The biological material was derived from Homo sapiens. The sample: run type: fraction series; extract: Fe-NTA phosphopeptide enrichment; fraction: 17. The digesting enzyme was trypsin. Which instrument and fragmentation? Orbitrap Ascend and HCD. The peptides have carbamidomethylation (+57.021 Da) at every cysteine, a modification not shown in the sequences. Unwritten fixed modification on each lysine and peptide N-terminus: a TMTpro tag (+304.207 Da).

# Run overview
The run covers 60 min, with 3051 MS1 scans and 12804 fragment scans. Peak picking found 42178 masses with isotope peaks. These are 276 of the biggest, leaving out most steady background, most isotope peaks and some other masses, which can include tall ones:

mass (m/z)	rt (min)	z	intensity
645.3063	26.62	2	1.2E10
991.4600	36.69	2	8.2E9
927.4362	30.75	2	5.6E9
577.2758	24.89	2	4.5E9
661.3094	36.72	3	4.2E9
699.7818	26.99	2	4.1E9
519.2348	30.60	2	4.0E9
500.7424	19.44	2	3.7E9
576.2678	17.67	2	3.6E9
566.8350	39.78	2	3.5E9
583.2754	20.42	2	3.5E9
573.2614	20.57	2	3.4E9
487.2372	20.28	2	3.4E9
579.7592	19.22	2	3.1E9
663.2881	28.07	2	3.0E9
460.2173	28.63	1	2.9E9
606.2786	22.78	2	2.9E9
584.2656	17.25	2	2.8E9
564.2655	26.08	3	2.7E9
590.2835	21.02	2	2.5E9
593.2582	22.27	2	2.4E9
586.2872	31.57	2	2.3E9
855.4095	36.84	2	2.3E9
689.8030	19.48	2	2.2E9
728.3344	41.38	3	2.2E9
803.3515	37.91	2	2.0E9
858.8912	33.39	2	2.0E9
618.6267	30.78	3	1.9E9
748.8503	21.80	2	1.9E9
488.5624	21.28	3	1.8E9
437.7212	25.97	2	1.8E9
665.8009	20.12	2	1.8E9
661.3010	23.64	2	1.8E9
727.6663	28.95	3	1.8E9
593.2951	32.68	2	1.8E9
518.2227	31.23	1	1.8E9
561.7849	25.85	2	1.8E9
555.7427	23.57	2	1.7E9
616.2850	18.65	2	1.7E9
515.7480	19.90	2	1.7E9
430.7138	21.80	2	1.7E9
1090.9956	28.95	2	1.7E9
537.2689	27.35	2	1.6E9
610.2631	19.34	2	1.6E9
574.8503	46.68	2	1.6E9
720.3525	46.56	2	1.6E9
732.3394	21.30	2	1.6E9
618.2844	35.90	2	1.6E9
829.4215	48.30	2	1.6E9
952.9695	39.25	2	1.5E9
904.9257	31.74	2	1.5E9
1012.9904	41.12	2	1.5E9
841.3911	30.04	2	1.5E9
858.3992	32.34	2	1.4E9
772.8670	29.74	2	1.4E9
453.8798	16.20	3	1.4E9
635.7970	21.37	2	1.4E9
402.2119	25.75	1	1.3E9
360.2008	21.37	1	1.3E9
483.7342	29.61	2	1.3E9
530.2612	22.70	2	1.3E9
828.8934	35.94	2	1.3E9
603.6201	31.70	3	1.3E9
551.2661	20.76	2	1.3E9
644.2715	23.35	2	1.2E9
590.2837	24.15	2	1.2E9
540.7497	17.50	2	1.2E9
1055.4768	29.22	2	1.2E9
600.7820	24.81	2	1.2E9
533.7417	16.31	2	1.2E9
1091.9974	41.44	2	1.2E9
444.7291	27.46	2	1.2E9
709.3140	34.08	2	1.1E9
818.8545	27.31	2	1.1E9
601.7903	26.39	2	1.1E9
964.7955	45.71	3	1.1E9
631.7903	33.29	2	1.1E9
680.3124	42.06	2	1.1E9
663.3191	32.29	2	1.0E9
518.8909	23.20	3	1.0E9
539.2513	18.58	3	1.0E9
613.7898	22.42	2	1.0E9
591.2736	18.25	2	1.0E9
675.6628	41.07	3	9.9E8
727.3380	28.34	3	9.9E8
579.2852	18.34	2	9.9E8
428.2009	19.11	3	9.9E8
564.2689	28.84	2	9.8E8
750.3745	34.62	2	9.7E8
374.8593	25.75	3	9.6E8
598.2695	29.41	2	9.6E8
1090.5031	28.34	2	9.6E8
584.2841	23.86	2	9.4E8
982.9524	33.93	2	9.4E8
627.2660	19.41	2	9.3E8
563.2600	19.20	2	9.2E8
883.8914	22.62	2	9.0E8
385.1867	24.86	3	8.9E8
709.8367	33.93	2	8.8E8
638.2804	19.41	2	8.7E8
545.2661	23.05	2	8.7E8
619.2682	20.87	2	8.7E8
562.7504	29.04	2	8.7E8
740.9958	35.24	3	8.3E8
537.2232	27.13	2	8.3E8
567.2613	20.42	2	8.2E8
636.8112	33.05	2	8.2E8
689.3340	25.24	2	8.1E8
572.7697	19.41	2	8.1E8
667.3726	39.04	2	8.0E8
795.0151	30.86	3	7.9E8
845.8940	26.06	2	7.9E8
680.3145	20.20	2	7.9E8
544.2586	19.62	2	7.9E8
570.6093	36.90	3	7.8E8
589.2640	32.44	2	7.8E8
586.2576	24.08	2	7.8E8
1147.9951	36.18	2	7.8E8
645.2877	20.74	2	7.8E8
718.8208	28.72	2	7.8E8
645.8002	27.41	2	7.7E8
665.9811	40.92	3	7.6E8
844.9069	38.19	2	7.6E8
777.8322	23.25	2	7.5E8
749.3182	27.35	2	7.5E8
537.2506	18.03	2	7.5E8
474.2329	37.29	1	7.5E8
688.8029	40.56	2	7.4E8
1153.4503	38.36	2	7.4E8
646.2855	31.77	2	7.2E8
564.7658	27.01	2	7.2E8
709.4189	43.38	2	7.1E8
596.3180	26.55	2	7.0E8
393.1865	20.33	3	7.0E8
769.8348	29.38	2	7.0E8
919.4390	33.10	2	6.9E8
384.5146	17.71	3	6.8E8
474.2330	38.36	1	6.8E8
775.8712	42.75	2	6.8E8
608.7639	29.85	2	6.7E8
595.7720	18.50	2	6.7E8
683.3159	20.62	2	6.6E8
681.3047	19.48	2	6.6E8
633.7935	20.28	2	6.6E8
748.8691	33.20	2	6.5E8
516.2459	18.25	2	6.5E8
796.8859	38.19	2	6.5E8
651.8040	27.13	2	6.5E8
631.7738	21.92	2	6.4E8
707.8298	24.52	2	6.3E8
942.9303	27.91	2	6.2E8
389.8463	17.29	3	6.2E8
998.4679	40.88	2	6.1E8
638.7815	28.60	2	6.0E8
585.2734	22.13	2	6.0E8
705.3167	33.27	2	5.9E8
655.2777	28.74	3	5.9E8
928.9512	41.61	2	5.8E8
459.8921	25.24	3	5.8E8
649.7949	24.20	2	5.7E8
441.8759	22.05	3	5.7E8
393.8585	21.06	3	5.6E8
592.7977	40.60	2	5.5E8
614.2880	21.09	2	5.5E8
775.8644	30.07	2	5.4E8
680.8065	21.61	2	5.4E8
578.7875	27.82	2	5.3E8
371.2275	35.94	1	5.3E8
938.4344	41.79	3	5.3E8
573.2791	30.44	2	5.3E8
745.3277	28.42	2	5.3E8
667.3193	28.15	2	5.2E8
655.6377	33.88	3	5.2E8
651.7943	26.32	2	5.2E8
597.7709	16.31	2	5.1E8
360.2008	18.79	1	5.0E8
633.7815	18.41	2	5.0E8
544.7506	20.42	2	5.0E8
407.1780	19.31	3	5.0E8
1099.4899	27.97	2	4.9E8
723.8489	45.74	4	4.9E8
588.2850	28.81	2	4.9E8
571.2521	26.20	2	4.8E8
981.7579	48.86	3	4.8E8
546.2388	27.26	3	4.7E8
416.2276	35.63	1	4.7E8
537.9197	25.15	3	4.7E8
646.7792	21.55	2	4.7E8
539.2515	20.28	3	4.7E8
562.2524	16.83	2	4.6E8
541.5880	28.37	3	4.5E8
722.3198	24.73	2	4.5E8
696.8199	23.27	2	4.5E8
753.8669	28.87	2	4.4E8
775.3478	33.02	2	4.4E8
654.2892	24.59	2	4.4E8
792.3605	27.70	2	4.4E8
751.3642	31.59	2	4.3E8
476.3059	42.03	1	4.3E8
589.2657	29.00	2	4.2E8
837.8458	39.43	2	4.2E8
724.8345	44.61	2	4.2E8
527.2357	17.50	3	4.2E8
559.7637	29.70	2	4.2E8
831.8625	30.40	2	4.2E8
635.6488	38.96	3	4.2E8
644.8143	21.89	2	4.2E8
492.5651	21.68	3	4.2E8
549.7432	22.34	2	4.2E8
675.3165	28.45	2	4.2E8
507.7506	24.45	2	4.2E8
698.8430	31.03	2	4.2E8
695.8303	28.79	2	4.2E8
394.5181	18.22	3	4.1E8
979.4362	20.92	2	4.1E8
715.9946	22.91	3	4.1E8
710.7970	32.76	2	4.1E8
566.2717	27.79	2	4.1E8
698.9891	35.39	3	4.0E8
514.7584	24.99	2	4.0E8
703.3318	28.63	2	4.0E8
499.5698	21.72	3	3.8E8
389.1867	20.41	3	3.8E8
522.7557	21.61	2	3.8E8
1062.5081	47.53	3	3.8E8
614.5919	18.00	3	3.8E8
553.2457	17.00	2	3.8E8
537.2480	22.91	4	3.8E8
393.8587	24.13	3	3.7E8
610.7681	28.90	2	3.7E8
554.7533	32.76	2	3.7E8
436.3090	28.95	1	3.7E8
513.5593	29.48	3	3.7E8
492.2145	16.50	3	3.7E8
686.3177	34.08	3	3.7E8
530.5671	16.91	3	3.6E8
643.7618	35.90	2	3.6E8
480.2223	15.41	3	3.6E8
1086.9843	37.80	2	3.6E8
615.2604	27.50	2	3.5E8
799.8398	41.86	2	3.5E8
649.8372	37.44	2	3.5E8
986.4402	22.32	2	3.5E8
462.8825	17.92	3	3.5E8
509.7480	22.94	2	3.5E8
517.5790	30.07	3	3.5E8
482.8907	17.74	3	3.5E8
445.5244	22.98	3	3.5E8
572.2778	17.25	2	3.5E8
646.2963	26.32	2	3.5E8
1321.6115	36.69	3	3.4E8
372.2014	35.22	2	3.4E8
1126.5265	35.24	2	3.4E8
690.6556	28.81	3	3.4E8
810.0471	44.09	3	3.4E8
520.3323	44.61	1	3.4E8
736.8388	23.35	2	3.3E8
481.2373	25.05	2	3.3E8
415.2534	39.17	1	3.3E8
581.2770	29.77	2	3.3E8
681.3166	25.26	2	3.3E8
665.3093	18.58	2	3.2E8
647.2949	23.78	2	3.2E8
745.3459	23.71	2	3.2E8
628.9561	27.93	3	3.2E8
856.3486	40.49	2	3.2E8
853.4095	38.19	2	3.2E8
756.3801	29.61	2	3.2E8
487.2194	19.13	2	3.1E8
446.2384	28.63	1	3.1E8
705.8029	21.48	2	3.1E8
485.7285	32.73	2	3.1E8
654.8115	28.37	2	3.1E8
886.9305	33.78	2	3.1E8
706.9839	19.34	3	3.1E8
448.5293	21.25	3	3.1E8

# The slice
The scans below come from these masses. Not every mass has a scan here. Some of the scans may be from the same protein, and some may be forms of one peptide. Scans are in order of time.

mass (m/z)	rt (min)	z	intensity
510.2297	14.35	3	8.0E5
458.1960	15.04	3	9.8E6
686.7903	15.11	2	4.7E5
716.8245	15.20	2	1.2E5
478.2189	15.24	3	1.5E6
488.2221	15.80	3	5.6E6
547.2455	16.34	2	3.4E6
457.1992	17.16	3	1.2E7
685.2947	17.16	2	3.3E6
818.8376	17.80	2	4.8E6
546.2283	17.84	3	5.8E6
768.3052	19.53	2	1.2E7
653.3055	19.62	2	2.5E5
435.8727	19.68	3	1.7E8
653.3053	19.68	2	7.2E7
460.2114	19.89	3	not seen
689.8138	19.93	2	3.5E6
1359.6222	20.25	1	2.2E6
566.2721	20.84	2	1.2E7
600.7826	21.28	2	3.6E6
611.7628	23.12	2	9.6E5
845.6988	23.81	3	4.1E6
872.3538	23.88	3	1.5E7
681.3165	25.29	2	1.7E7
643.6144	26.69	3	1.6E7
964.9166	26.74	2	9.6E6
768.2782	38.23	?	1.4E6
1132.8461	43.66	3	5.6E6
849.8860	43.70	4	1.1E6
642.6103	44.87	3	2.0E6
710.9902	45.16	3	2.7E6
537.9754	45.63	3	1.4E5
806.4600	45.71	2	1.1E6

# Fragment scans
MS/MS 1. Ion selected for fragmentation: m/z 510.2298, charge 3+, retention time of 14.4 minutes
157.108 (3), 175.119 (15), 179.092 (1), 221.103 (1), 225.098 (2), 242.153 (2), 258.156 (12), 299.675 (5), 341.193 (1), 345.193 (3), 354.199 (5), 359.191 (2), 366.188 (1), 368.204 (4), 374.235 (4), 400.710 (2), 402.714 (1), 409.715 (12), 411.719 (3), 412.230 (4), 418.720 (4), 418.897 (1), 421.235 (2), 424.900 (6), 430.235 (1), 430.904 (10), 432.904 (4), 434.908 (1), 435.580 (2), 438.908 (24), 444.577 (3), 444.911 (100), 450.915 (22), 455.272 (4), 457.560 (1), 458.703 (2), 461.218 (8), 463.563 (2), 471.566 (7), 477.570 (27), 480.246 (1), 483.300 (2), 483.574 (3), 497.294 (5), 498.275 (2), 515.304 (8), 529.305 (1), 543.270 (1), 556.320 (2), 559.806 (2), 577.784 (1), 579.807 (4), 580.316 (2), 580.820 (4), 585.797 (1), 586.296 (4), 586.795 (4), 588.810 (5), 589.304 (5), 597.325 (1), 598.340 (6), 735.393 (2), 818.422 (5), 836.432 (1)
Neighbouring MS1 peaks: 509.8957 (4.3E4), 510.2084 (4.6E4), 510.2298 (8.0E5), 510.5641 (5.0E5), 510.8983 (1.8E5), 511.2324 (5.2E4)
Fragment annotation: 175.119 y_1 +R; 515.304 y_4 +PSR; 258.156 y_4(2+); 157.108 y_1-H2O; 497.294 y_4-H2O; 498.275 y_4-NH3; 598.340 y_5-H3PO4; 299.675 y_5-H3PO4(2+); 411.719 y_7-H3PO4(2+); 480.246 y_8-H3PO4(2+); 735.393 b_4-H3PO4; 368.204 b_4-H3PO4(2+); 458.703 b_5-H3PO4(2+); 477.570 prec-H3PO4(3+); 341.193 int PSR
Sequences that fit:
#1 S(+79.97)HSHT(+79.97)PSRR	tentative, 60%
#2 SHS(+79.97)HT(+79.97)PSRR	speculative, 35%
Protein: Serine/arginine repetitive matrix protein 2 (SRRM2, Q9UQ35)

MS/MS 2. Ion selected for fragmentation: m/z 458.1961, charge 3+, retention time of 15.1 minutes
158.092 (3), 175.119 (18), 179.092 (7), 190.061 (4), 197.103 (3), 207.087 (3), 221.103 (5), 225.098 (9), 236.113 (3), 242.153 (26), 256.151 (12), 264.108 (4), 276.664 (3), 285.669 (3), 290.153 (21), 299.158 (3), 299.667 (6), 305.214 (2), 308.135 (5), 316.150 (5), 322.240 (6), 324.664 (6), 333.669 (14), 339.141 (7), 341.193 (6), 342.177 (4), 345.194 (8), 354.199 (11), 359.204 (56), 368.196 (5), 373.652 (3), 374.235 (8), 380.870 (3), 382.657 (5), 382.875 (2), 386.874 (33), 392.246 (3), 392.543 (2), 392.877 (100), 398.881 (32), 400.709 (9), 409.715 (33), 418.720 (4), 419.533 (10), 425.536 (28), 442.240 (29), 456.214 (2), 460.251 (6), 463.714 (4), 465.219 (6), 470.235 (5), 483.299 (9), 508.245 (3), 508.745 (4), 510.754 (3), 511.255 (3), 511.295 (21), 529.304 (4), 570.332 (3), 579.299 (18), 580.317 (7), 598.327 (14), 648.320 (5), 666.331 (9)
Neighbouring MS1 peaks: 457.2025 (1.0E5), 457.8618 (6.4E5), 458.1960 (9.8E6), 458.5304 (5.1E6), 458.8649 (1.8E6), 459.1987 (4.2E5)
Fragment annotation: 175.119 y_1 +R; 359.204 y_3 +PS; 339.141 y_5(2+) +HT(+79.97); 382.657 y_6(2+) +S; 158.092 y_1-NH3; 341.193 y_3-H2O; 342.177 y_3-NH3; 442.240 y_4-H3PO4; 579.299 y_5-H3PO4; 290.153 y_5-H3PO4(2+); 666.331 y_6-H3PO4; 333.669 y_6-H3PO4(2+); 373.652 y_6-H2O(2+); 511.295 b_2-H3PO4; 256.151 b_2-H3PO4(2+); 598.327 b_3-H3PO4; 299.667 b_3-H3PO4(2+); 368.196 b_4-H3PO4(2+); 425.536 prec-H3PO4(3+); 305.214 intact tag
Sequences that fit:
#1 S(+79.97)HSHT(+79.97)PSR	good, 95%
#2 SHS(+79.97)HT(+79.97)PSR	speculative, 5%
Protein: Serine/arginine repetitive matrix protein 2 (SRRM2, Q9UQ35)

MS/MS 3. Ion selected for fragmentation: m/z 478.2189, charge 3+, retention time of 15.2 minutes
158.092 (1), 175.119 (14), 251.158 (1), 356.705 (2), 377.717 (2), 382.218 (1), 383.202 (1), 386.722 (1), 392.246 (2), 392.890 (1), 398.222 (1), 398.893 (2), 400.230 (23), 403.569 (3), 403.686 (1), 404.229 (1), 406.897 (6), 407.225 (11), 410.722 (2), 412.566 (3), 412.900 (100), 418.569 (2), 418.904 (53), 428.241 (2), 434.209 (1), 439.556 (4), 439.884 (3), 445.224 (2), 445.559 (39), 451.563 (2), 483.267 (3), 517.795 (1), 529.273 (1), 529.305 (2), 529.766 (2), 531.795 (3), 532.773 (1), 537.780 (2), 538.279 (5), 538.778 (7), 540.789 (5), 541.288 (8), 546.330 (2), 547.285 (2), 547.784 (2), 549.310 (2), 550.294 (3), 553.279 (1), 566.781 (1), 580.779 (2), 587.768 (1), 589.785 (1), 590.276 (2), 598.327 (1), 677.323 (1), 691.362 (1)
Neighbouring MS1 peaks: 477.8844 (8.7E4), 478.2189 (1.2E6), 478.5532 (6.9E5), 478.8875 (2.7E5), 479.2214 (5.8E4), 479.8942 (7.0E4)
Fragment annotation: 175.119 y_1 +R; 400.230 y_3 +PQ; 392.246 b_1 +S; 529.305 b_2 +H; 158.092 y_1-NH3; 382.218 y_3-H2O; 383.202 y_3-NH3; 483.267 y_4-H3PO4; 403.686 y_6-H3PO4(2+); 598.327 b_3-H3PO4; 377.717 b_4-H3PO4(2+); 580.779 b_7-H3PO4(2+); 445.559 prec-H3PO4(3+)
Sequences that fit:
#1 SHS(+79.97)RT(+79.97)PQR	good, 95%
Protein: Serine/arginine repetitive matrix protein 2 (SRRM2, Q9UQ35)

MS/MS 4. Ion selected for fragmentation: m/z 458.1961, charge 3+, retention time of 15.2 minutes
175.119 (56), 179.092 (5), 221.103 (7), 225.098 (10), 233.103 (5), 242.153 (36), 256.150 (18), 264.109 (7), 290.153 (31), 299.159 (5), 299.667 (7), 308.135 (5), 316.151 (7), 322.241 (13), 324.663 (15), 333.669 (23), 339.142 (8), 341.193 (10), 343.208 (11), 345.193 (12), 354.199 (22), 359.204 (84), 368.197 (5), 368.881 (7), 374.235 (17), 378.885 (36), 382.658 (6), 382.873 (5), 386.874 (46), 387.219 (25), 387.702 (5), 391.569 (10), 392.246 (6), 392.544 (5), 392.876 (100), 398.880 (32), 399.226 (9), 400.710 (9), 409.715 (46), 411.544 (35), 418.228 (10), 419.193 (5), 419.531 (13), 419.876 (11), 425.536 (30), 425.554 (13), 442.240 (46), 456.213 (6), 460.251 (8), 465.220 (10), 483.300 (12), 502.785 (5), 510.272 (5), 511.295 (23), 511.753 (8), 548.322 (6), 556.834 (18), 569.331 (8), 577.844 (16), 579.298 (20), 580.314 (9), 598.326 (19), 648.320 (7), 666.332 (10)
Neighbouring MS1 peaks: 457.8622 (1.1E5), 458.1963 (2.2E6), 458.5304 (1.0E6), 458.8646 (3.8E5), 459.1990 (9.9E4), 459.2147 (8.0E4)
The same precursor as scan 2 and at about the same time. The peaks in common include scan 2's y_1, y_3, y_5(2+) and y_6(2+).
Fragment annotation: 175.119 y_1 +R; 359.204 y_3 +PS; 339.142 y_5(2+) +HT(+79.97); 382.658 y_6(2+) +S; 341.193 y_3-H2O; 442.240 y_4-H3PO4; 579.298 y_5-H3PO4; 290.153 y_5-H3PO4(2+); 666.332 y_6-H3PO4; 333.669 y_6-H3PO4(2+); 511.295 b_2-H3PO4; 256.150 b_2-H3PO4(2+); 598.326 b_3-H3PO4; 299.667 b_3-H3PO4(2+); 368.197 b_4-H3PO4(2+); 425.536 prec-H3PO4(3+)
Sequences that fit:
#1 S(+79.97)HSHT(+79.97)PSR	firm, 98%
Protein: Serine/arginine repetitive matrix protein 2 (SRRM2, Q9UQ35)

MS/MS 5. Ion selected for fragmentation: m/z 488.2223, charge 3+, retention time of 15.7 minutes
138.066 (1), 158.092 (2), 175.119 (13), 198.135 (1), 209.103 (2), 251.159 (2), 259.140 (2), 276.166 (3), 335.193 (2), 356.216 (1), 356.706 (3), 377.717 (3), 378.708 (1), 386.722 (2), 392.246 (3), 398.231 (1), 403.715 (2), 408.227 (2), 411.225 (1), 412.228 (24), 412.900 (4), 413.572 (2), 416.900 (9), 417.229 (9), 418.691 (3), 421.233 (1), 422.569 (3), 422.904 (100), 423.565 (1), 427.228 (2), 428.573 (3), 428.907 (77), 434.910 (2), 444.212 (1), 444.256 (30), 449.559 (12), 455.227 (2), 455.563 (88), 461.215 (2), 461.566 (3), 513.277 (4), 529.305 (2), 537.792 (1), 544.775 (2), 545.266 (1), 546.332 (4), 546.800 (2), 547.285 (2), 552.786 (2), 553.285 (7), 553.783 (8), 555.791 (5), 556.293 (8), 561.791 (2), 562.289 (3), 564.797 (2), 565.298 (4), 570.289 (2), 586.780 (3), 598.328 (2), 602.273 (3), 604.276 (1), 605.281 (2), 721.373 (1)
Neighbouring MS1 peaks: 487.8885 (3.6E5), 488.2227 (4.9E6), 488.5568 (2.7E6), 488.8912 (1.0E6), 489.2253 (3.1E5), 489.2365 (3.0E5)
Fragment annotation: 175.119 y_1 +R; 276.166 y_2 +T; 444.256 y_4 +PA; 392.246 b_1 +S; 529.305 b_2 +H; 158.092 y_1-NH3; 259.140 y_2-NH3; 427.228 y_4-NH3; 513.277 y_5-H3PO4; 335.193 y_6-H3PO4(2+); 418.691 y_7-H3PO4(2+); 598.328 b_3-H3PO4; 377.717 b_4-H3PO4(2+); 461.215 b_5-H3PO4(2+); 545.266 b_7-H3PO4(2+); 455.563 prec-H3PO4(3+)
Sequences that fit:
#1 SHS(+79.97)RS(+79.97)PATR	firm, 98%
Protein: Serine/arginine repetitive matrix protein 2 (SRRM2, Q9UQ35)

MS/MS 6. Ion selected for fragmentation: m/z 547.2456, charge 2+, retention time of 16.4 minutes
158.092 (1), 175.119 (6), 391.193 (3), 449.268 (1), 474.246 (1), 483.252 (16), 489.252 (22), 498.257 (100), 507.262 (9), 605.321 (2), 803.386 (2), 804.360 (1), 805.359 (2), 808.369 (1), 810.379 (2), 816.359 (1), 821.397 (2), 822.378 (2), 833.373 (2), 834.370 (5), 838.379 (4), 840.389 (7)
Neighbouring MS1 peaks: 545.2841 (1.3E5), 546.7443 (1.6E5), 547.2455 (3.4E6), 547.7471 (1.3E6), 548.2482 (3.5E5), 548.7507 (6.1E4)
Fragment annotation: 175.119 y_1 +R; 391.193 y_3 +SE; 449.268 b_2 +SG; 158.092 y_1-NH3; 605.321 b_4-H3PO4; 821.397 b_6-H3PO4; 498.257 prec-H3PO4(2+)
Sequences that fit:
#1 SGSS(+79.97)SER	tentative, 50%
#2 SGS(+79.97)SSER	tentative, 45%
Protein: Serine/arginine repetitive matrix protein 2 (SRRM2, Q9UQ35) (or a close relative)

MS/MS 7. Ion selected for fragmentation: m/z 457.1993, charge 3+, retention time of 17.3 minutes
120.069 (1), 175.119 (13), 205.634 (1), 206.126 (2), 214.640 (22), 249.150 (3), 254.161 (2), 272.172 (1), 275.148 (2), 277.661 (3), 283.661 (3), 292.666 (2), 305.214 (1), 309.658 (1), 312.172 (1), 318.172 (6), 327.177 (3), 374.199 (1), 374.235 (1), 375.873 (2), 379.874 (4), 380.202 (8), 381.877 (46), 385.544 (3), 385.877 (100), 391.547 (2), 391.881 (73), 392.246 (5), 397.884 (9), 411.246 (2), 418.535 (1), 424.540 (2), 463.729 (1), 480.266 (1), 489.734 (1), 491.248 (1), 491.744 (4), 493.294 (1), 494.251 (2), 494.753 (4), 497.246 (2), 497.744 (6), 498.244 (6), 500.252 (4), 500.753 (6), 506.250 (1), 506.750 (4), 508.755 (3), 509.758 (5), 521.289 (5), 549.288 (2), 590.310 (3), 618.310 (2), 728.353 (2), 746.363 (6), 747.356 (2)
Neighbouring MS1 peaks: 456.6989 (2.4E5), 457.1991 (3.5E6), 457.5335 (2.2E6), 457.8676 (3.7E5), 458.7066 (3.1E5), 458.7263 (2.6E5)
Fragment annotation: 175.119 y_1 +R; 214.640 y_3(2+) +PR; 392.246 b_1 +S; 521.289 b_2 +E; 411.246 y_3-NH3; 206.126 y_3-NH3(2+); 249.150 y_4-H3PO4(2+); 292.666 y_5-H3PO4(2+); 590.310 b_3-H3PO4; 493.294 a_2; 424.540 prec-H3PO4(3+); 305.214 intact tag
Sequences that fit:
#1 SES(+79.97)SS(+79.97)PRR	good, 90%
#2 SESS(+79.97)S(+79.97)PRR	speculative, 5%
Protein: Serine/arginine repetitive matrix protein 2 (SRRM2, Q9UQ35)

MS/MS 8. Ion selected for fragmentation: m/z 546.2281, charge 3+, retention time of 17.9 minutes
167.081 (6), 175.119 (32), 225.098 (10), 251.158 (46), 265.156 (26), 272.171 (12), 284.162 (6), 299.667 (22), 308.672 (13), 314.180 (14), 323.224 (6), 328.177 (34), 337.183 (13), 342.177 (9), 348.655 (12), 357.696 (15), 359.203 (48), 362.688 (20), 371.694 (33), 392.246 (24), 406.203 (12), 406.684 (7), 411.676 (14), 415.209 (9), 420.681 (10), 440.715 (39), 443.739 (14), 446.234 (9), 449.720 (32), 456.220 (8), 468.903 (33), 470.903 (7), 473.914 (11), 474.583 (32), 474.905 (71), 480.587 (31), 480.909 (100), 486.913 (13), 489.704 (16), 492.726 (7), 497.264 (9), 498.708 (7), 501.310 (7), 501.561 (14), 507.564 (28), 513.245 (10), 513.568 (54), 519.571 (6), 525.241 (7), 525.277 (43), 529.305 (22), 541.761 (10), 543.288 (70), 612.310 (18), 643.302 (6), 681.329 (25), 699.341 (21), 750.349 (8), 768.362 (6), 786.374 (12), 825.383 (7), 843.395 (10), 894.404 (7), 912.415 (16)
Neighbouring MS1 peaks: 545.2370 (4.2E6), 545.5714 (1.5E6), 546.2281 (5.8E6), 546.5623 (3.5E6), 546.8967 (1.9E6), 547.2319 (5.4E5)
Fragment annotation: 175.119 y_1 +R; 359.203 y_3 +PS; 446.234 y_4 +S; 543.288 y_5 +P; 392.246 b_1 +S; 529.305 b_2 +H; 265.156 b_2(2+); 348.655 b_3(2+) +S(+79.97); 420.681 b_5(2+) +GS; 342.177 y_3-NH3; 525.277 y_5-H2O; 612.310 y_6-H3PO4; 699.341 y_7-H3PO4; 786.374 y_8-H3PO4; 843.395 y_9-H3PO4; 299.667 b_3-H3PO4(2+); 328.177 b_4-H3PO4(2+); 371.694 b_5-H3PO4(2+); 411.676 b_5-H2O(2+); 415.209 b_6-H3PO4(2+); 498.708 b_7-H3PO4(2+); 501.310 a_2; 513.568 prec-H3PO4(3+)
Sequences that fit:
#1 SHS(+79.97)GSSS(+79.97)PSPSR	firm, 98%
Protein: Serine/arginine repetitive matrix protein 2 (SRRM2, Q9UQ35)

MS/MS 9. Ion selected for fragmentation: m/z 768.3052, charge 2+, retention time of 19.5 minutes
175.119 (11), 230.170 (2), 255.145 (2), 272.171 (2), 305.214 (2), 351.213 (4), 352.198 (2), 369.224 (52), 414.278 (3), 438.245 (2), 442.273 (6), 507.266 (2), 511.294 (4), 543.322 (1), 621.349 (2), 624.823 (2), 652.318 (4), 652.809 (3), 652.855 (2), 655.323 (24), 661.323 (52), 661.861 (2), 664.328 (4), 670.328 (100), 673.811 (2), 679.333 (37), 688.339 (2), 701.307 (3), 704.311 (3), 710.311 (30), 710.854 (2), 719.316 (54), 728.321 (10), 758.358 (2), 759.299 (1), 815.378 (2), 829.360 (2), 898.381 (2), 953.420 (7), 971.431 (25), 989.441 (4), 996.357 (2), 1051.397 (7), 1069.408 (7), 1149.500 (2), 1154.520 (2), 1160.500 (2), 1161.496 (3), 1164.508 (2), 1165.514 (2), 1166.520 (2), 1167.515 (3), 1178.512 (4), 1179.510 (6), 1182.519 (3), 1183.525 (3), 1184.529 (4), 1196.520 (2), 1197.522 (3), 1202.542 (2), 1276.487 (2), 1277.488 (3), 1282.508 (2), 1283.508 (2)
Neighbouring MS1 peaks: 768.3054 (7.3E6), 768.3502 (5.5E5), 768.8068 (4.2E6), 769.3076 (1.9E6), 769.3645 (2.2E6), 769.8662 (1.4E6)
Fragment annotation: 175.119 y_1 +R; 272.171 y_2 +P; 369.224 y_3 +P; 442.273 b_1 +H; 255.145 y_2-NH3; 351.213 y_3-H2O; 352.198 y_3-NH3; 438.245 y_4-H3PO4; 829.360 y_8-H3PO4; 996.357 y_9-H3PO4; 511.294 b_2-H3PO4; 758.358 b_4-H3PO4; 815.378 b_5-H3PO4; 1069.408 b_7-H3PO4; 414.278 a_1; 719.316 prec-H3PO4(2+); 759.299 prec-H2O(2+); 305.214 intact tag
Sequences that fit:
#1 HS(+79.97)CSGSS(+79.97)PPR	good, 95%
Protein: Serine/arginine repetitive matrix protein 2 (SRRM2, Q9UQ35)

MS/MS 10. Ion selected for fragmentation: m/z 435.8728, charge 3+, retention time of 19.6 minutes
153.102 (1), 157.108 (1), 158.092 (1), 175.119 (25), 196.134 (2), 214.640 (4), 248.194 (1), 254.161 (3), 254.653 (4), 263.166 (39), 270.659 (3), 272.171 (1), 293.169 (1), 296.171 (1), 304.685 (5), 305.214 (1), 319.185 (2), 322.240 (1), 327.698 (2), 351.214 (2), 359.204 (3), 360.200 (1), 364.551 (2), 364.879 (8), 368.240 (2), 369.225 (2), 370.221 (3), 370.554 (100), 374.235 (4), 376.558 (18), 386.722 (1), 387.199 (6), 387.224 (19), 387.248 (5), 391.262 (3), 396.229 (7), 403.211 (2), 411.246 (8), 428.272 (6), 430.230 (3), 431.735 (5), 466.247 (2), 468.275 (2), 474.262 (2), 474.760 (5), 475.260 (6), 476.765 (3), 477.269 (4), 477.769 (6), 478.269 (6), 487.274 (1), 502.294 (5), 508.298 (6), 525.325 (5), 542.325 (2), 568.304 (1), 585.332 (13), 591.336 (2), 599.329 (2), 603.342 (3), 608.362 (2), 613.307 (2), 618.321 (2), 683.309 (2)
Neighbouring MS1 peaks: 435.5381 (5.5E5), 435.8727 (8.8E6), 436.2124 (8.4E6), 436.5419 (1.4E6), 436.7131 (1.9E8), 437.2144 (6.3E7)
Fragment annotation: 175.119 y_1 +R; 428.272 y_3 +PR; 214.640 y_3(2+); 525.325 y_4 +P; 263.166 y_4(2+); 157.108 y_1-H2O; 158.092 y_1-NH3; 411.246 y_3-NH3; 508.298 y_4-NH3; 254.653 y_4-NH3(2+); 608.362 y_5-H3PO4; 304.685 y_5-H3PO4(2+); 502.294 b_2-H3PO4; 683.309 b_3-H3PO4; 403.211 prec-H3PO4(3+); 351.214 int PPR; 305.214 intact tag
Sequences that fit:
#1 S(+79.97)QT(+79.97)PPRR	firm, 99%
Protein: Serine/arginine repetitive matrix protein 2 (SRRM2, Q9UQ35)

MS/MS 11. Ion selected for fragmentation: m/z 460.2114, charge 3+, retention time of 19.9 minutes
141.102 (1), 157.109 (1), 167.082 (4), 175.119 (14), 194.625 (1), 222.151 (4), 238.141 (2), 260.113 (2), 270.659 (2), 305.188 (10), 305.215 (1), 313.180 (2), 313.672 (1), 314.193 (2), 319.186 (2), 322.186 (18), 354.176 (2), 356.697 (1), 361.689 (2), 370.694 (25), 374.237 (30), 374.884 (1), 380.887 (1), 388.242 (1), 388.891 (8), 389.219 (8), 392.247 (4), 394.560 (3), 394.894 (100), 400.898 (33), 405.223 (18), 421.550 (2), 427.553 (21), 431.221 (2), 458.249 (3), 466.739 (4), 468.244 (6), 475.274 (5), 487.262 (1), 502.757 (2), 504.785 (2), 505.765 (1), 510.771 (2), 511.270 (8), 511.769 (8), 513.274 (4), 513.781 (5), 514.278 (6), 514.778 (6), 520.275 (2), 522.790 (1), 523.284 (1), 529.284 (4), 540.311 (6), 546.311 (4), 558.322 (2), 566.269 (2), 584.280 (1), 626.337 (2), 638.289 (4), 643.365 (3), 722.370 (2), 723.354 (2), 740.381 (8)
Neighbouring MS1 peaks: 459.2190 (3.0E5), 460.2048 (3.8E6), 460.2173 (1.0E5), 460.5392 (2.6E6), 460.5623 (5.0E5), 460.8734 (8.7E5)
Fragment annotation: 175.119 y_1 +R; 388.242 y_3 +GR; 194.625 y_3(2+); 475.274 y_4 +S; 238.141 y_4(2+); 546.311 y_5 +A; 643.365 y_6 +P; 322.186 y_6(2+); 157.109 y_1-H2O; 314.193 y_2-NH3; 458.249 y_4-NH3; 529.284 y_5-NH3; 626.337 y_6-NH3; 313.180 y_6-H2O(2+); 313.672 y_6-NH3(2+); 356.697 y_7-H3PO4(2+); 405.223 y_8-H3PO4(2+); 638.289 b_3-H3PO4; 427.553 prec-H3PO4(3+); 305.215 intact tag
Sequences that fit:
#1 S(+79.97)PS(+79.97)PASGRR	firm, 99%
Protein: Serine/arginine repetitive matrix protein 2 (SRRM2, Q9UQ35)

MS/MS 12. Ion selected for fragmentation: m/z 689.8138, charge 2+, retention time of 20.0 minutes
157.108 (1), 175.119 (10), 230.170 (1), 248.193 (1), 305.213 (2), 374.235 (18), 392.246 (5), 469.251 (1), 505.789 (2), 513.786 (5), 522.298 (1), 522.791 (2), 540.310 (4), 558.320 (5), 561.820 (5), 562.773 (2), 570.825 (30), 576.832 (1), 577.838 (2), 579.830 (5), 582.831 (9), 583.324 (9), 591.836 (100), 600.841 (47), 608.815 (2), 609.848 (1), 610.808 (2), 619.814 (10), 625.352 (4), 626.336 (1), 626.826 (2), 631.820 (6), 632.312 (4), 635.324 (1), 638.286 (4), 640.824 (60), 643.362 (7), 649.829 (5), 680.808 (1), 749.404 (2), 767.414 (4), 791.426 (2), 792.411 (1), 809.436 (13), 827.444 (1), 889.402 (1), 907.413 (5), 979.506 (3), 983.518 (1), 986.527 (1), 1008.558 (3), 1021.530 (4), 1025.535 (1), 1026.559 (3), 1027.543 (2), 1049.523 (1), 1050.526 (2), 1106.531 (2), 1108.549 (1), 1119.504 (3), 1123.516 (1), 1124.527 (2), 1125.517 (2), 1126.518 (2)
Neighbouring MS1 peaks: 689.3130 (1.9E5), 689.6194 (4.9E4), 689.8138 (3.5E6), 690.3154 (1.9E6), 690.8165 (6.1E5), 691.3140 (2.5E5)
Fragment annotation: 175.119 y_1 +R; 643.362 y_6; 907.413 y_8 +PS(+79.97); 157.108 y_1-H2O; 625.352 y_6-H2O; 626.336 y_6-NH3; 809.436 y_8-H3PO4; 889.402 y_8-H2O; 638.286 b_3-H3PO4; 1106.531 b_8-H3PO4; 640.824 prec-H3PO4(2+); 680.808 prec-H2O(2+); 469.251 int PASGR; 305.213 intact tag
Sequences that fit:
#1 S(+79.97)PS(+79.97)PASGRR	fair, 80%
#2 S(+79.97)PSPAS(+79.97)GRR	speculative, 10%
Protein: Serine/arginine repetitive matrix protein 2 (SRRM2, Q9UQ35)

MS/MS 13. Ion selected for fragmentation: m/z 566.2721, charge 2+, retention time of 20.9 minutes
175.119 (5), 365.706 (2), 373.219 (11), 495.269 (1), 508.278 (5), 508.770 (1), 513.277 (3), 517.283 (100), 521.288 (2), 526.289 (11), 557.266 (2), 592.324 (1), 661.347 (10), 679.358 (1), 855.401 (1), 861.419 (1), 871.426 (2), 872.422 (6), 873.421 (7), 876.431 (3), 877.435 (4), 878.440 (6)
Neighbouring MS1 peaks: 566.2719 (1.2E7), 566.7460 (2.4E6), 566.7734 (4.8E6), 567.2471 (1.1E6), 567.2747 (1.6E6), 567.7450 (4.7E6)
Fragment annotation: 175.119 y_1 +R; 373.219 y_3 +PT; 521.288 b_2 +SE; 592.324 b_3 +A; 513.277 y_5-H3PO4; 661.347 b_4-H3PO4; 517.283 prec-H3PO4(2+); 557.266 prec-H2O(2+)
Sequences that fit:
#1 SEAS(+79.97)PTR	good, 90%
#2 SEASPT(+79.97)R	speculative, 5%
Protein: Serine/arginine repetitive matrix protein 2 (SRRM2, Q9UQ35)

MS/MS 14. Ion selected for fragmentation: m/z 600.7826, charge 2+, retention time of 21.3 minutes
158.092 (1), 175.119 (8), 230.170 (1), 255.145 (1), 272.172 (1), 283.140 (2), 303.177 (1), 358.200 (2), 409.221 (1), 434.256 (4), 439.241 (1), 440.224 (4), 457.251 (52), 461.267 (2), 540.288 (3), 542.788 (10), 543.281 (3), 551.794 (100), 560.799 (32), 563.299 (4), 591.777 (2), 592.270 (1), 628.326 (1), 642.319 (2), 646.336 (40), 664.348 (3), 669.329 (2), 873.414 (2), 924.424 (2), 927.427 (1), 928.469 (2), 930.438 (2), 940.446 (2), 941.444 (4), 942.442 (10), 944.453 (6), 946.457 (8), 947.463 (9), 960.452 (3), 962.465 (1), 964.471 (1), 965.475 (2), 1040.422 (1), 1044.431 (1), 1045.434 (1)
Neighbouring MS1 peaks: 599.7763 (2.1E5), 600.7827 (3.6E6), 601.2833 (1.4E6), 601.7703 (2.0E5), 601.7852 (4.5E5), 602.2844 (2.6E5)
Fragment annotation: 175.119 y_1 +R; 303.177 y_2 +Q; 457.251 y_4 +PG; 434.256 b_1 +E; 563.299 b_2 +E; 158.092 y_1-NH3; 439.241 y_4-H2O; 440.224 y_4-NH3; 540.288 y_5-H3PO4; 669.329 y_6-H3PO4; 646.336 b_3-H3PO4; 928.469 b_6-H3PO4; 551.794 prec-H3PO4(2+); 591.777 prec-H2O(2+); 592.270 prec-NH3(2+); 283.140 int PGQ
Sequences that fit:
#1 EET(+79.97)PGQR	firm, 99%
Protein: Serine/arginine repetitive matrix protein 2 (SRRM2, Q9UQ35)

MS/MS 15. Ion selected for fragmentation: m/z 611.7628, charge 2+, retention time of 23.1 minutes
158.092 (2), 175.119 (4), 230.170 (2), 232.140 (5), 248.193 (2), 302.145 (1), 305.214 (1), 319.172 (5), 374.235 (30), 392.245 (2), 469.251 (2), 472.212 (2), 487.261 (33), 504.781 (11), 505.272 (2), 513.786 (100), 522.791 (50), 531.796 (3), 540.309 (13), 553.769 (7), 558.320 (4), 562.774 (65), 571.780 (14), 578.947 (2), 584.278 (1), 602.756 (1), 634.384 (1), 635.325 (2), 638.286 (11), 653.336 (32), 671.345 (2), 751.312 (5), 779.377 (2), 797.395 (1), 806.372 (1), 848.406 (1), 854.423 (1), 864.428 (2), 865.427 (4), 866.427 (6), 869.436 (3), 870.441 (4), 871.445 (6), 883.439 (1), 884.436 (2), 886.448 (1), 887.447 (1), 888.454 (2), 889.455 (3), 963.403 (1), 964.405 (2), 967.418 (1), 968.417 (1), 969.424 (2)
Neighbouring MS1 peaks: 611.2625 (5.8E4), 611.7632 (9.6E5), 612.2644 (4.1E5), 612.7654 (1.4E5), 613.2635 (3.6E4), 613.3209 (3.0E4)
Compared with scan 11, this peptide measures about 156.10 Da lighter. The peaks in common include scan 11's y_1. Shifted by that mass: that scan's y_3 to 232.140 (y_2 here), y_4 to 319.172 (y_3 here), y_6 to 487.261 (y_5 here).
Fragment annotation: 175.119 y_1 +R; 232.140 y_2 +G; 319.172 y_3 +S; 487.261 y_5 +PA; 751.312 y_7 +PS(+79.97); 472.212 b_1 +S(+79.97); 158.092 y_1-NH3; 302.145 y_3-NH3; 469.251 y_5-H2O; 653.336 y_7-H3PO4; 638.286 b_3-H3PO4; 806.372 b_5-H3PO4; 562.774 prec-H3PO4(2+); 602.756 prec-H2O(2+); 305.214 intact tag
Sequences that fit:
#1 S(+79.97)PS(+79.97)PASGR	firm, 99%
Protein: Serine/arginine repetitive matrix protein 2 (SRRM2, Q9UQ35)

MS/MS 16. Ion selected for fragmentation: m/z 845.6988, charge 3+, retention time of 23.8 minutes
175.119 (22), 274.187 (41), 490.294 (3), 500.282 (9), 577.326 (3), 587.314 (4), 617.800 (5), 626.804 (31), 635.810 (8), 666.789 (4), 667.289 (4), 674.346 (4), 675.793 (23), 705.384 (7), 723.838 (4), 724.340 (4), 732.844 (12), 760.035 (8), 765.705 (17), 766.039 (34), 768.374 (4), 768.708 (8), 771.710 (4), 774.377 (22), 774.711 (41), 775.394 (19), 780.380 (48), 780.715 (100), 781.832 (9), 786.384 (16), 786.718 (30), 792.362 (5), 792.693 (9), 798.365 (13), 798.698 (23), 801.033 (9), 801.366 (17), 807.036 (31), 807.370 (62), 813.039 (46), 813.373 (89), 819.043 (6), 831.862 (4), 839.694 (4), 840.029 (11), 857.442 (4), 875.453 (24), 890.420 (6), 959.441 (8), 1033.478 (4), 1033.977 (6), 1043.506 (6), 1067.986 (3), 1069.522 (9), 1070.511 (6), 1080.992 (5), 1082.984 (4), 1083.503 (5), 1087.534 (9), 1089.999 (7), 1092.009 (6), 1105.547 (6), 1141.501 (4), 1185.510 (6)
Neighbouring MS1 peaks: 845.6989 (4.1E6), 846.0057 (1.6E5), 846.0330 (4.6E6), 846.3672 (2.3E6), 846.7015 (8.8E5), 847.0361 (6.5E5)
Fragment annotation: 175.119 y_1 +R; 274.187 y_2 +V; 500.282 y_4 +PE; 587.314 y_5 +S; 674.346 y_6 +S; 775.394 y_7 +T; 890.420 y_8 +D; 675.793 y_11(2+) +HRS(+79.97); 781.832 y_13(2+) +PD; 490.294 b_2 +GQ; 577.326 b_3 +S; 705.384 b_4 +Q; 1185.510 b_8; 959.441 y_9-H3PO4; 626.804 y_11-H3PO4(2+); 666.789 y_11-H2O(2+); 732.844 y_13-H3PO4(2+); 875.453 b_6-H3PO4; 1087.534 b_8-H3PO4; 831.862 b_12-H3PO4(2+); 813.039 prec-H3PO4(3+); 839.694 prec-H2O(3+); 840.029 prec-NH3(3+); 667.289 y_11-H2O(2+) M+1; 813.373 prec-H3PO4(3+) M+1
Sequences that fit:
#1 GQSQTS(+79.97)PDHRS(+79.97)DTSSPEVR	good, 85%
#2 GQSQT(+79.97)SPDHRS(+79.97)DTSSPEVR	speculative, 10%
Protein: Serine/arginine repetitive matrix protein 2 (SRRM2, Q9UQ35)

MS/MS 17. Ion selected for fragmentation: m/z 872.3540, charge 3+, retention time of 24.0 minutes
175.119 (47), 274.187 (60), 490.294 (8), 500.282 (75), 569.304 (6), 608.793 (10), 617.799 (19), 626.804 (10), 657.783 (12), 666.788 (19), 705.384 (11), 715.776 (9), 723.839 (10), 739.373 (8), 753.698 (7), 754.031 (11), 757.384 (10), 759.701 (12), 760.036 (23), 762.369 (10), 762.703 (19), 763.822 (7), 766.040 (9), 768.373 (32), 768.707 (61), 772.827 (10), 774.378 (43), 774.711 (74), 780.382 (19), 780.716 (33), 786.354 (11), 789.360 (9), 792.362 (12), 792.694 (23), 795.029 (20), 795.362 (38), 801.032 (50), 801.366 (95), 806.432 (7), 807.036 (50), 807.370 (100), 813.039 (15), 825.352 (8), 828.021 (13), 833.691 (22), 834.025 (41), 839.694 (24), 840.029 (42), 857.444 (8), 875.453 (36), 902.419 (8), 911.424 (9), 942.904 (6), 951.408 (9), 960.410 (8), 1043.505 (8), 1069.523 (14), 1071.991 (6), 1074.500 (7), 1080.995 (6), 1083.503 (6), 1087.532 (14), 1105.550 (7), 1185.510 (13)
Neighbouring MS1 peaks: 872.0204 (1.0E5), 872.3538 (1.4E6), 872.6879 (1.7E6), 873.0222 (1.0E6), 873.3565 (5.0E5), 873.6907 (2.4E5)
Against scan 16, the neutral mass is about 79.97 Da heavier. Shared peaks include that scan's b_2, b_4, b_8, y_1, y_2 and y_4. Shifted by that mass, divided by the ion's charge: that scan's y_11(2+) to 715.776.
Fragment annotation: 175.119 y_1 +R; 274.187 y_2 +V; 500.282 y_4 +PE; 715.776 y_11(2+); 490.294 b_2 +GQ; 705.384 b_4 +SQ; 806.432 b_5 +T; 1185.510 b_8 +S(+79.97)PD; 569.304 y_5-H3PO4; 757.384 y_7-H3PO4; 666.788 y_11-H3PO4(2+); 772.827 y_13-H3PO4(2+); 875.453 b_6-H3PO4; 1087.532 b_8-H3PO4; 839.694 prec-H3PO4(3+); 840.029 prec-H3PO4(3+) M+1
Sequences that fit:
#1 GQSQTS(+79.97)PDHRS(+79.97)DTSS(+79.97)PEVR	fair, 75%
#2 GQSQTS(+79.97)PDHRSDTS(+79.97)S(+79.97)PEVR	speculative, 10%
#3 GQSQTS(+79.97)PDHRS(+79.97)DTS(+79.97)SPEVR	speculative, 5%
Protein: Serine/arginine repetitive matrix protein 2 (SRRM2, Q9UQ35)

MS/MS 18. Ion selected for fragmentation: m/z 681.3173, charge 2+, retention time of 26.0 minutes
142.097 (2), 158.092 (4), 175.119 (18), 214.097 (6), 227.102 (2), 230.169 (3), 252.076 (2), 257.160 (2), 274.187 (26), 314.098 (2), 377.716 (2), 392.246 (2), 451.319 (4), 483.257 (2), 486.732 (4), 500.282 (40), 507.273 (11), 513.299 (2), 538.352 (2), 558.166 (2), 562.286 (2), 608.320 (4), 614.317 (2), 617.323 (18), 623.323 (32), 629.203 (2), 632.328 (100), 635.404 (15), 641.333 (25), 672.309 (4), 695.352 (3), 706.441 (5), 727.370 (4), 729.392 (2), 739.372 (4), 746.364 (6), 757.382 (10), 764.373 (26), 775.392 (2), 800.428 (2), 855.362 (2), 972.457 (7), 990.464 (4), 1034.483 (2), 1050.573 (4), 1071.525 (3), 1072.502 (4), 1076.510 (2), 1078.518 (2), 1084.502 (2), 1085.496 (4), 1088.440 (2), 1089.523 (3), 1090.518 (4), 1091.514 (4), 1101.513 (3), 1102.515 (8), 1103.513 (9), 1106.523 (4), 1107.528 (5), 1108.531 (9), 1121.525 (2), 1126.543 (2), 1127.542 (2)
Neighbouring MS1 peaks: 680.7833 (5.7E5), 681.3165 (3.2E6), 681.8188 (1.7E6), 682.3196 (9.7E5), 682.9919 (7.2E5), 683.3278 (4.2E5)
Compared with scan 16, this peptide measures about 1173.45 Da lighter. The peaks in common include that scan's y_1, y_2 and y_4.
Fragment annotation: 175.119 y_1 +R; 274.187 y_2 +V; 500.282 y_4 +PE; 855.362 y_7 +TSS(+79.97); 392.246 b_1 +S; 507.273 b_2 +D; 608.320 b_3 +T; 695.352 b_4 +S; 1088.440 b_7 +S(+79.97)PE; 158.092 y_1-NH3; 257.160 y_2-NH3; 483.257 y_4-NH3; 757.382 y_7-H3PO4; 764.373 b_5-H3PO4; 990.464 b_7-H3PO4; 632.328 prec-H3PO4(2+); 672.309 prec-H2O(2+); 227.102 int PE
Sequences that fit:
#1 SDTSS(+79.97)PEVR	firm, 99%
Protein: Serine/arginine repetitive matrix protein 2 (SRRM2, Q9UQ35)

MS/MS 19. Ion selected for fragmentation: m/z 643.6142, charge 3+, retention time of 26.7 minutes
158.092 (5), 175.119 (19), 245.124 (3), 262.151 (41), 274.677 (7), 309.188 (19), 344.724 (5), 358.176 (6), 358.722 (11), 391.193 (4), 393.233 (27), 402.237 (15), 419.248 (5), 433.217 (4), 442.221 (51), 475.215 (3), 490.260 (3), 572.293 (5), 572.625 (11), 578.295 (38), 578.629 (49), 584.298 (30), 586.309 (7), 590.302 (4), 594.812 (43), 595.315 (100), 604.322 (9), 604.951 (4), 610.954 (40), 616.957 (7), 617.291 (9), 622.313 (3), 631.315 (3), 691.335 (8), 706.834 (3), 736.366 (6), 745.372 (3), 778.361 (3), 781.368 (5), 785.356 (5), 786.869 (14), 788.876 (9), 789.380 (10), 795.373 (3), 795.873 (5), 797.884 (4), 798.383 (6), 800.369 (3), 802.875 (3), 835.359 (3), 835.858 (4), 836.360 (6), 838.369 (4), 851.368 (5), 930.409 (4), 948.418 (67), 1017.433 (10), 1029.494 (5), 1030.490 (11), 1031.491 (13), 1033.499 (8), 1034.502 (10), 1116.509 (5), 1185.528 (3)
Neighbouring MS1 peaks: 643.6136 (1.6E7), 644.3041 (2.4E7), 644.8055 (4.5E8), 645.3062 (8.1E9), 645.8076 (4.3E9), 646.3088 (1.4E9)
Fragment annotation: 175.119 y_1 +R; 262.151 y_2 +S; 391.193 y_3 +E; 490.260 y_4 +V; 691.335 y_6 +SN; 851.368 y_7 +C; 948.418 y_8 +P; 274.677 b_2(2+) +SR; 358.176 b_3(2+) +S(+79.97); 158.092 y_1-NH3; 245.124 y_2-NH3; 930.409 y_8-H2O; 1017.433 y_9-H3PO4; 1116.509 y_10-H3PO4; 309.188 b_3-H3PO4(2+); 358.722 b_4-H3PO4(2+); 442.221 b_5-H3PO4(2+); 785.356 b_11-H3PO4(2+); 610.954 prec-H3PO4(3+)
Sequences that fit:
#1 SRS(+79.97)VS(+79.97)PCSNVESR	good, 85%
#2 S(+79.97)RSVS(+79.97)PCSNVESR	speculative, 10%
Protein: Serine/arginine repetitive matrix protein 2 (SRRM2, Q9UQ35)

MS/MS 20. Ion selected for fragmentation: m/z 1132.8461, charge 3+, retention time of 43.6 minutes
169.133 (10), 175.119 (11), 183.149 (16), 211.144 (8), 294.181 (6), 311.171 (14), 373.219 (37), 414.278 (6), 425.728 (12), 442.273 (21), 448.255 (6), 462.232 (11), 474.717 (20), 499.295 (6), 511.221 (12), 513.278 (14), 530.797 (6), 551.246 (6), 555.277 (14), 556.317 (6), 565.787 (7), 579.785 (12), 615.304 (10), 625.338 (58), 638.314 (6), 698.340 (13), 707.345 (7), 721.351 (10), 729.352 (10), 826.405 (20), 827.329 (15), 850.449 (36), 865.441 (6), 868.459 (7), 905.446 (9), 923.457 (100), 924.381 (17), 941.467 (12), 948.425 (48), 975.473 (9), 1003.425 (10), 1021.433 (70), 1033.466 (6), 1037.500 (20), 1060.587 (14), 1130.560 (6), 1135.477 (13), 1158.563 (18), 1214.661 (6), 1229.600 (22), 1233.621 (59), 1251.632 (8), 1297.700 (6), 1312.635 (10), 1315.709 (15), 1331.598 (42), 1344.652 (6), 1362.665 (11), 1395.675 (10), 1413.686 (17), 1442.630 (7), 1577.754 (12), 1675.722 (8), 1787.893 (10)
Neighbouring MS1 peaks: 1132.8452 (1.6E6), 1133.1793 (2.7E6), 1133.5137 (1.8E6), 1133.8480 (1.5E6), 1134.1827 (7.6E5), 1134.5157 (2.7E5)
Fragment annotation: 175.119 y_1 +R; 373.219 y_3 +PT; 827.329 y_7; 924.381 y_8 +P; 1021.433 y_9 +P; 511.221 y_9(2+); 1135.477 y_10 +N; 1331.598 y_12 +PV; 1675.722 y_15 +SQE; 442.273 b_1 +H; 499.295 b_2 +G; 556.317 b_3 +G; 948.425 b_6 +S(+79.97)PQ; 474.717 b_6(2+); 1158.563 b_8 +PL; 579.785 b_8(2+); 1229.600 b_9 +A; 615.304 b_9(2+); 1033.466 b_16(2+); 513.278 y_5-H3PO4; 729.352 y_7-H3PO4; 826.405 y_8-H3PO4; 923.457 y_9-H3PO4; 1003.425 y_9-H2O; 462.232 y_9-H3PO4(2+); 1037.500 y_10-H3PO4; 1233.621 y_12-H3PO4; 1362.665 y_13-H3PO4; 1442.630 y_13-H2O; 1577.754 y_15-H3PO4; 1787.893 y_17-H3PO4; 625.338 b_4-H3PO4; 850.449 b_6-H3PO4; 425.728 b_6-H3PO4(2+); 1060.587 b_8-H3PO4; 530.797 b_8-H3PO4(2+); 1312.635 b_10-H2O; 1413.686 b_11-H3PO4; 707.345 b_11-H3PO4(2+); 1344.652 b_23-H3PO4(2+); 414.278 a_1; 1130.560 a_8; 183.149 int PL-CO; 211.144 int PL; 311.171 int PVN; 555.277 int PLSQE
Sequences that fit:
#1 HGGS(+79.97)PQPLATT(+79.97)PLSQEPVNPPSEAS(+79.97)PTR	good, 85%
#2 HGGS(+79.97)PQPLAT(+79.97)TPLSQEPVNPPSEAS(+79.97)PTR	speculative, 15%
Protein: Serine/arginine repetitive matrix protein 2 (SRRM2, Q9UQ35)

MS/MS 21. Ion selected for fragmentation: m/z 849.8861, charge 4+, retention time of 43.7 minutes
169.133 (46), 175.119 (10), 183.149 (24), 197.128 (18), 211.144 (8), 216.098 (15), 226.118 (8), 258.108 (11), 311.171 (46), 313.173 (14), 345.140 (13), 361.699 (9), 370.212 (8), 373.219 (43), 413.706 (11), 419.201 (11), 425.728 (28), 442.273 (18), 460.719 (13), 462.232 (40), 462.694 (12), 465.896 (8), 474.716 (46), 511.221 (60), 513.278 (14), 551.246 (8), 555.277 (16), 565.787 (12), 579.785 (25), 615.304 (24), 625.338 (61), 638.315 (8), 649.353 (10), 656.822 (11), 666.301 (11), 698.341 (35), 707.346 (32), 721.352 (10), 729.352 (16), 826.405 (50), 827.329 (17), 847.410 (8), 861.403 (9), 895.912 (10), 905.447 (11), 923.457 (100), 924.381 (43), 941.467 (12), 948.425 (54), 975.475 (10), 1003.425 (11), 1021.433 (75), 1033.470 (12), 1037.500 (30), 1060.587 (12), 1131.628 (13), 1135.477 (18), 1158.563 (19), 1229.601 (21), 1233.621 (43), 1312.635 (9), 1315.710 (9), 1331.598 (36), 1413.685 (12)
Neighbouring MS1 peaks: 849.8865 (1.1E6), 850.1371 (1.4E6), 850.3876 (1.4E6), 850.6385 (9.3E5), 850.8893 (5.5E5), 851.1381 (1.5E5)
The same neutral mass as scan 20, at another charge and at about the same time. Recurring here: that scan's y_1, y_3, y_7, y_8, y_9, y_9(2+), y_10 and y_12.
Fragment annotation: 175.119 y_1 +R; 373.219 y_3 +PT; 827.329 y_7; 924.381 y_8 +P; 462.694 y_8(2+); 1021.433 y_9 +P; 511.221 y_9(2+); 1135.477 y_10 +N; 1331.598 y_12 +PV; 666.301 y_12(2+); 442.273 b_1 +H; 948.425 b_6; 474.716 b_6(2+); 1158.563 b_8 +PL; 579.785 b_8(2+); 1229.601 b_9 +A; 615.304 b_9(2+); 861.403 b_13(2+); 1033.470 b_16(2+) +SQE; 513.278 y_5-H3PO4; 729.352 y_7-H3PO4; 826.405 y_8-H3PO4; 413.706 y_8-H3PO4(2+); 923.457 y_9-H3PO4; 1003.425 y_9-H2O; 462.232 y_9-H3PO4(2+); 1037.500 y_10-H3PO4; 1233.621 y_12-H3PO4; 625.338 b_4-H3PO4; 313.173 b_4-H3PO4(2+); 361.699 b_5-H3PO4(2+); 425.728 b_6-H3PO4(2+); 1060.587 b_8-H3PO4; 1131.628 b_9-H3PO4; 1312.635 b_10-H2O; 656.822 b_10-H2O(2+); 1413.685 b_11-H3PO4; 707.346 b_11-H3PO4(2+); 895.912 b_14-H2O(2+); 169.133 int PV-CO; 183.149 int PL-CO; 197.128 int PV; 211.144 int PL; 216.098 int SQ; 226.118 int PQ; 258.108 int QE; 311.171 int PVN; 345.140 int SQE; 555.277 int PLSQE
Sequences that fit:
#1 HGGS(+79.97)PQPLATT(+79.97)PLSQEPVNPPSEAS(+79.97)PTR	tentative, 50%
#2 HGGS(+79.97)PQPLAT(+79.97)TPLSQEPVNPPSEAS(+79.97)PTR	tentative, 45%
Protein: Serine/arginine repetitive matrix protein 2 (SRRM2, Q9UQ35)

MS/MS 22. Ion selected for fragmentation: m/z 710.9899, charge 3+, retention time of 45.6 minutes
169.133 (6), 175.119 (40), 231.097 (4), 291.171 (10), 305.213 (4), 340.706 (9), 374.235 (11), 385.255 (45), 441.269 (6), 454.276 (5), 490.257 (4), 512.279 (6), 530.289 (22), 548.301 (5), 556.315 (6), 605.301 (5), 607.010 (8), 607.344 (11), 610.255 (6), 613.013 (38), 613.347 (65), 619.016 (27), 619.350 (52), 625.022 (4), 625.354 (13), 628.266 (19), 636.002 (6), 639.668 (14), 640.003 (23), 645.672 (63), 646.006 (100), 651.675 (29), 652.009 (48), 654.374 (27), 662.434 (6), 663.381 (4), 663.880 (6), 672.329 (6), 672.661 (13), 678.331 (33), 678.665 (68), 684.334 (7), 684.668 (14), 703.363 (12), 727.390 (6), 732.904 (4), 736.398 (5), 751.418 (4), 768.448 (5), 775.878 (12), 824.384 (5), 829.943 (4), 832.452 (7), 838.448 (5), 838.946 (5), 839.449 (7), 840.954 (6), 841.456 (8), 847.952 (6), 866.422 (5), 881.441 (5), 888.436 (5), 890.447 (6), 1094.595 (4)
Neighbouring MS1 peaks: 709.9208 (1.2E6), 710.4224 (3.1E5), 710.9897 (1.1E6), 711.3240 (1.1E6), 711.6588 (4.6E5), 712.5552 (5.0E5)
Fragment annotation: 175.119 y_1 +R; 385.255 y_3 +PI; 866.422 y_7; 490.257 y_8(2+) +L; 605.301 y_10(2+) +TE; 703.363 y_12(2+) +PV; 454.276 y_4-H3PO4; 768.448 y_7-H3PO4; 441.269 y_8-H3PO4(2+); 556.315 y_10-H3PO4(2+); 654.374 y_12-H3PO4(2+); 628.266 b_3-H3PO4; 824.384 b_5-H3PO4; 678.331 prec-H3PO4(3+); 305.213 intact tag; 678.665 prec-H3PO4(3+) M+1
Sequences that fit:
#1 S(+79.97)SS(+79.97)PVTELASRS(+79.97)PIR	fair, 65%
#2 SS(+79.97)S(+79.97)PVTELASRS(+79.97)PIR	speculative, 20%
#3 S(+79.97)S(+79.97)SPVTELASRS(+79.97)PIR	speculative, 5%
Protein: Serine/arginine repetitive matrix protein 2 (SRRM2, Q9UQ35)

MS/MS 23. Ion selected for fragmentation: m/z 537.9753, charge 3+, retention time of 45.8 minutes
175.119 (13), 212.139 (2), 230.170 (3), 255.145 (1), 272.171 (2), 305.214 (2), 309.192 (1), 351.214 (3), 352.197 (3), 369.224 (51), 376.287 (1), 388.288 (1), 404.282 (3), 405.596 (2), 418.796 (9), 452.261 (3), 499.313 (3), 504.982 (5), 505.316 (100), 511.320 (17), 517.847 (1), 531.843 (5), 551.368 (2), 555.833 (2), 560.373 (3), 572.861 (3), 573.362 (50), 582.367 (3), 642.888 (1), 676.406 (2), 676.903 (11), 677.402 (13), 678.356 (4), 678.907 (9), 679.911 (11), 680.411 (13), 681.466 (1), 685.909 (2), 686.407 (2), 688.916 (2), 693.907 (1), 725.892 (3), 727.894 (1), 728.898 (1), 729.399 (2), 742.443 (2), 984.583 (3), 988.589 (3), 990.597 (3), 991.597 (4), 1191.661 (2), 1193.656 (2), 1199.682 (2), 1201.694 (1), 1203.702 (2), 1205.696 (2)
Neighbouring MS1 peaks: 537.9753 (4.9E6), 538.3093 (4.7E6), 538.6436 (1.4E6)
Fragment annotation: 175.119 y_1 +R; 272.171 y_2 +P; 369.224 y_3 +P; 404.282 b_1 +V; 418.796 b_2(2+) +K; 531.843 b_4(2+) +PE; 255.145 y_2-NH3; 351.214 y_3-H2O; 352.197 y_3-NH3; 452.261 y_4-H3PO4; 678.356 y_6-H3PO4; 555.833 y_7-H3PO4(2+); 573.362 b_5-H3PO4(2+); 376.287 a_1; 505.316 prec-H3PO4(3+); 305.214 intact tag
Sequences that fit:
#1 VKPET(+79.97)PPR	firm, 99%
Protein: Serine/arginine repetitive matrix protein 2 (SRRM2, Q9UQ35)

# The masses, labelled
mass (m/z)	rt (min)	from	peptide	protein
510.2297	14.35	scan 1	S(+79.97)HSHT(+79.97)PSRR (site uncertain)	SRRM2
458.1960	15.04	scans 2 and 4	S(+79.97)HSHT(+79.97)PSR	SRRM2
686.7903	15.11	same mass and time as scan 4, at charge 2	S(+79.97)HSHT(+79.97)PSR	SRRM2
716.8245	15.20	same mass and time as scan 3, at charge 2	SHS(+79.97)RT(+79.97)PQR	SRRM2
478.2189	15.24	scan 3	SHS(+79.97)RT(+79.97)PQR	SRRM2
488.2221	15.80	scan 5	SHS(+79.97)RS(+79.97)PATR	SRRM2
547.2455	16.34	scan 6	SGSS(+79.97)SER (site uncertain)	SRRM2 (or a close relative)
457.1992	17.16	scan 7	SES(+79.97)SS(+79.97)PRR (site uncertain)	SRRM2
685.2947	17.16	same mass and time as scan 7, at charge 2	SES(+79.97)SS(+79.97)PRR (site uncertain)	SRRM2
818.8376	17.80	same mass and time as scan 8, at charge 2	SHS(+79.97)GSSS(+79.97)PSPSR	SRRM2
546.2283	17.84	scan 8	SHS(+79.97)GSSS(+79.97)PSPSR	SRRM2
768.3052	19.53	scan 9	HS(+79.97)CSGSS(+79.97)PPR	SRRM2
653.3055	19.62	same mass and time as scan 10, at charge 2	S(+79.97)QT(+79.97)PPRR	SRRM2
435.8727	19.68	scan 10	S(+79.97)QT(+79.97)PPRR	SRRM2
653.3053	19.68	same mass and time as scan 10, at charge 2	S(+79.97)QT(+79.97)PPRR	SRRM2
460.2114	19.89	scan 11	S(+79.97)PS(+79.97)PASGRR	SRRM2
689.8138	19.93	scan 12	S(+79.97)PS(+79.97)PASGRR (site uncertain)	SRRM2
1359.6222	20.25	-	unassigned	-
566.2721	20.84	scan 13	SEAS(+79.97)PTR (site uncertain)	SRRM2
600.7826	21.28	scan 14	EET(+79.97)PGQR	SRRM2
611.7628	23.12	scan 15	S(+79.97)PS(+79.97)PASGR	SRRM2
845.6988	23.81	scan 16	GQSQTS(+79.97)PDHRS(+79.97)DTSSPEVR (site uncertain)	SRRM2
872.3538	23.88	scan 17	GQSQTS(+79.97)PDHRS(+79.97)DTSS(+79.97)PEVR (site uncertain)	SRRM2
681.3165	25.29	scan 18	SDTSS(+79.97)PEVR	SRRM2
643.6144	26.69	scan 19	SRS(+79.97)VS(+79.97)PCSNVESR (site uncertain)	SRRM2
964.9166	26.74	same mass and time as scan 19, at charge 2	SRS(+79.97)VS(+79.97)PCSNVESR (site uncertain)	SRRM2
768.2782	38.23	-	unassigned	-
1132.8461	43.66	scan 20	HGGS(+79.97)PQPLATT(+79.97)PLSQEPVNPPSEAS(+79.97)PTR (site uncertain)	SRRM2
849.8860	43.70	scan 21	HGGS(+79.97)PQPLATT(+79.97)PLSQEPVNPPSEAS(+79.97)PTR (site uncertain)	SRRM2
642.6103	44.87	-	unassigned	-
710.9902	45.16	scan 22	S(+79.97)SS(+79.97)PVTELASRS(+79.97)PIR (site uncertain)	SRRM2
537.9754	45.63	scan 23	VKPET(+79.97)PPR	SRRM2
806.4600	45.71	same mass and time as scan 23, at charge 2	VKPET(+79.97)PPR	SRRM2

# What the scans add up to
- Scans 1, 2, 3, 4, 5, 6, 7, 8, 9, 10, 11, 12, 13, 14, 15, 16, 17, 18, 19, 20, 21, 22 and 23: 19 peptides of Serine/arginine repetitive matrix protein 2 (SRRM2, Q9UQ35). These scans cover residues 109-115, 200-207, 295-303, 374-401, 472-480, 562-570, 713-720, 724-730, 790-796, 889-898, 929-940, 950-962, 979-986, 1059-1077 and 1101-1115 of its 2752 residues. 1 of the peptides could also come from a close relative.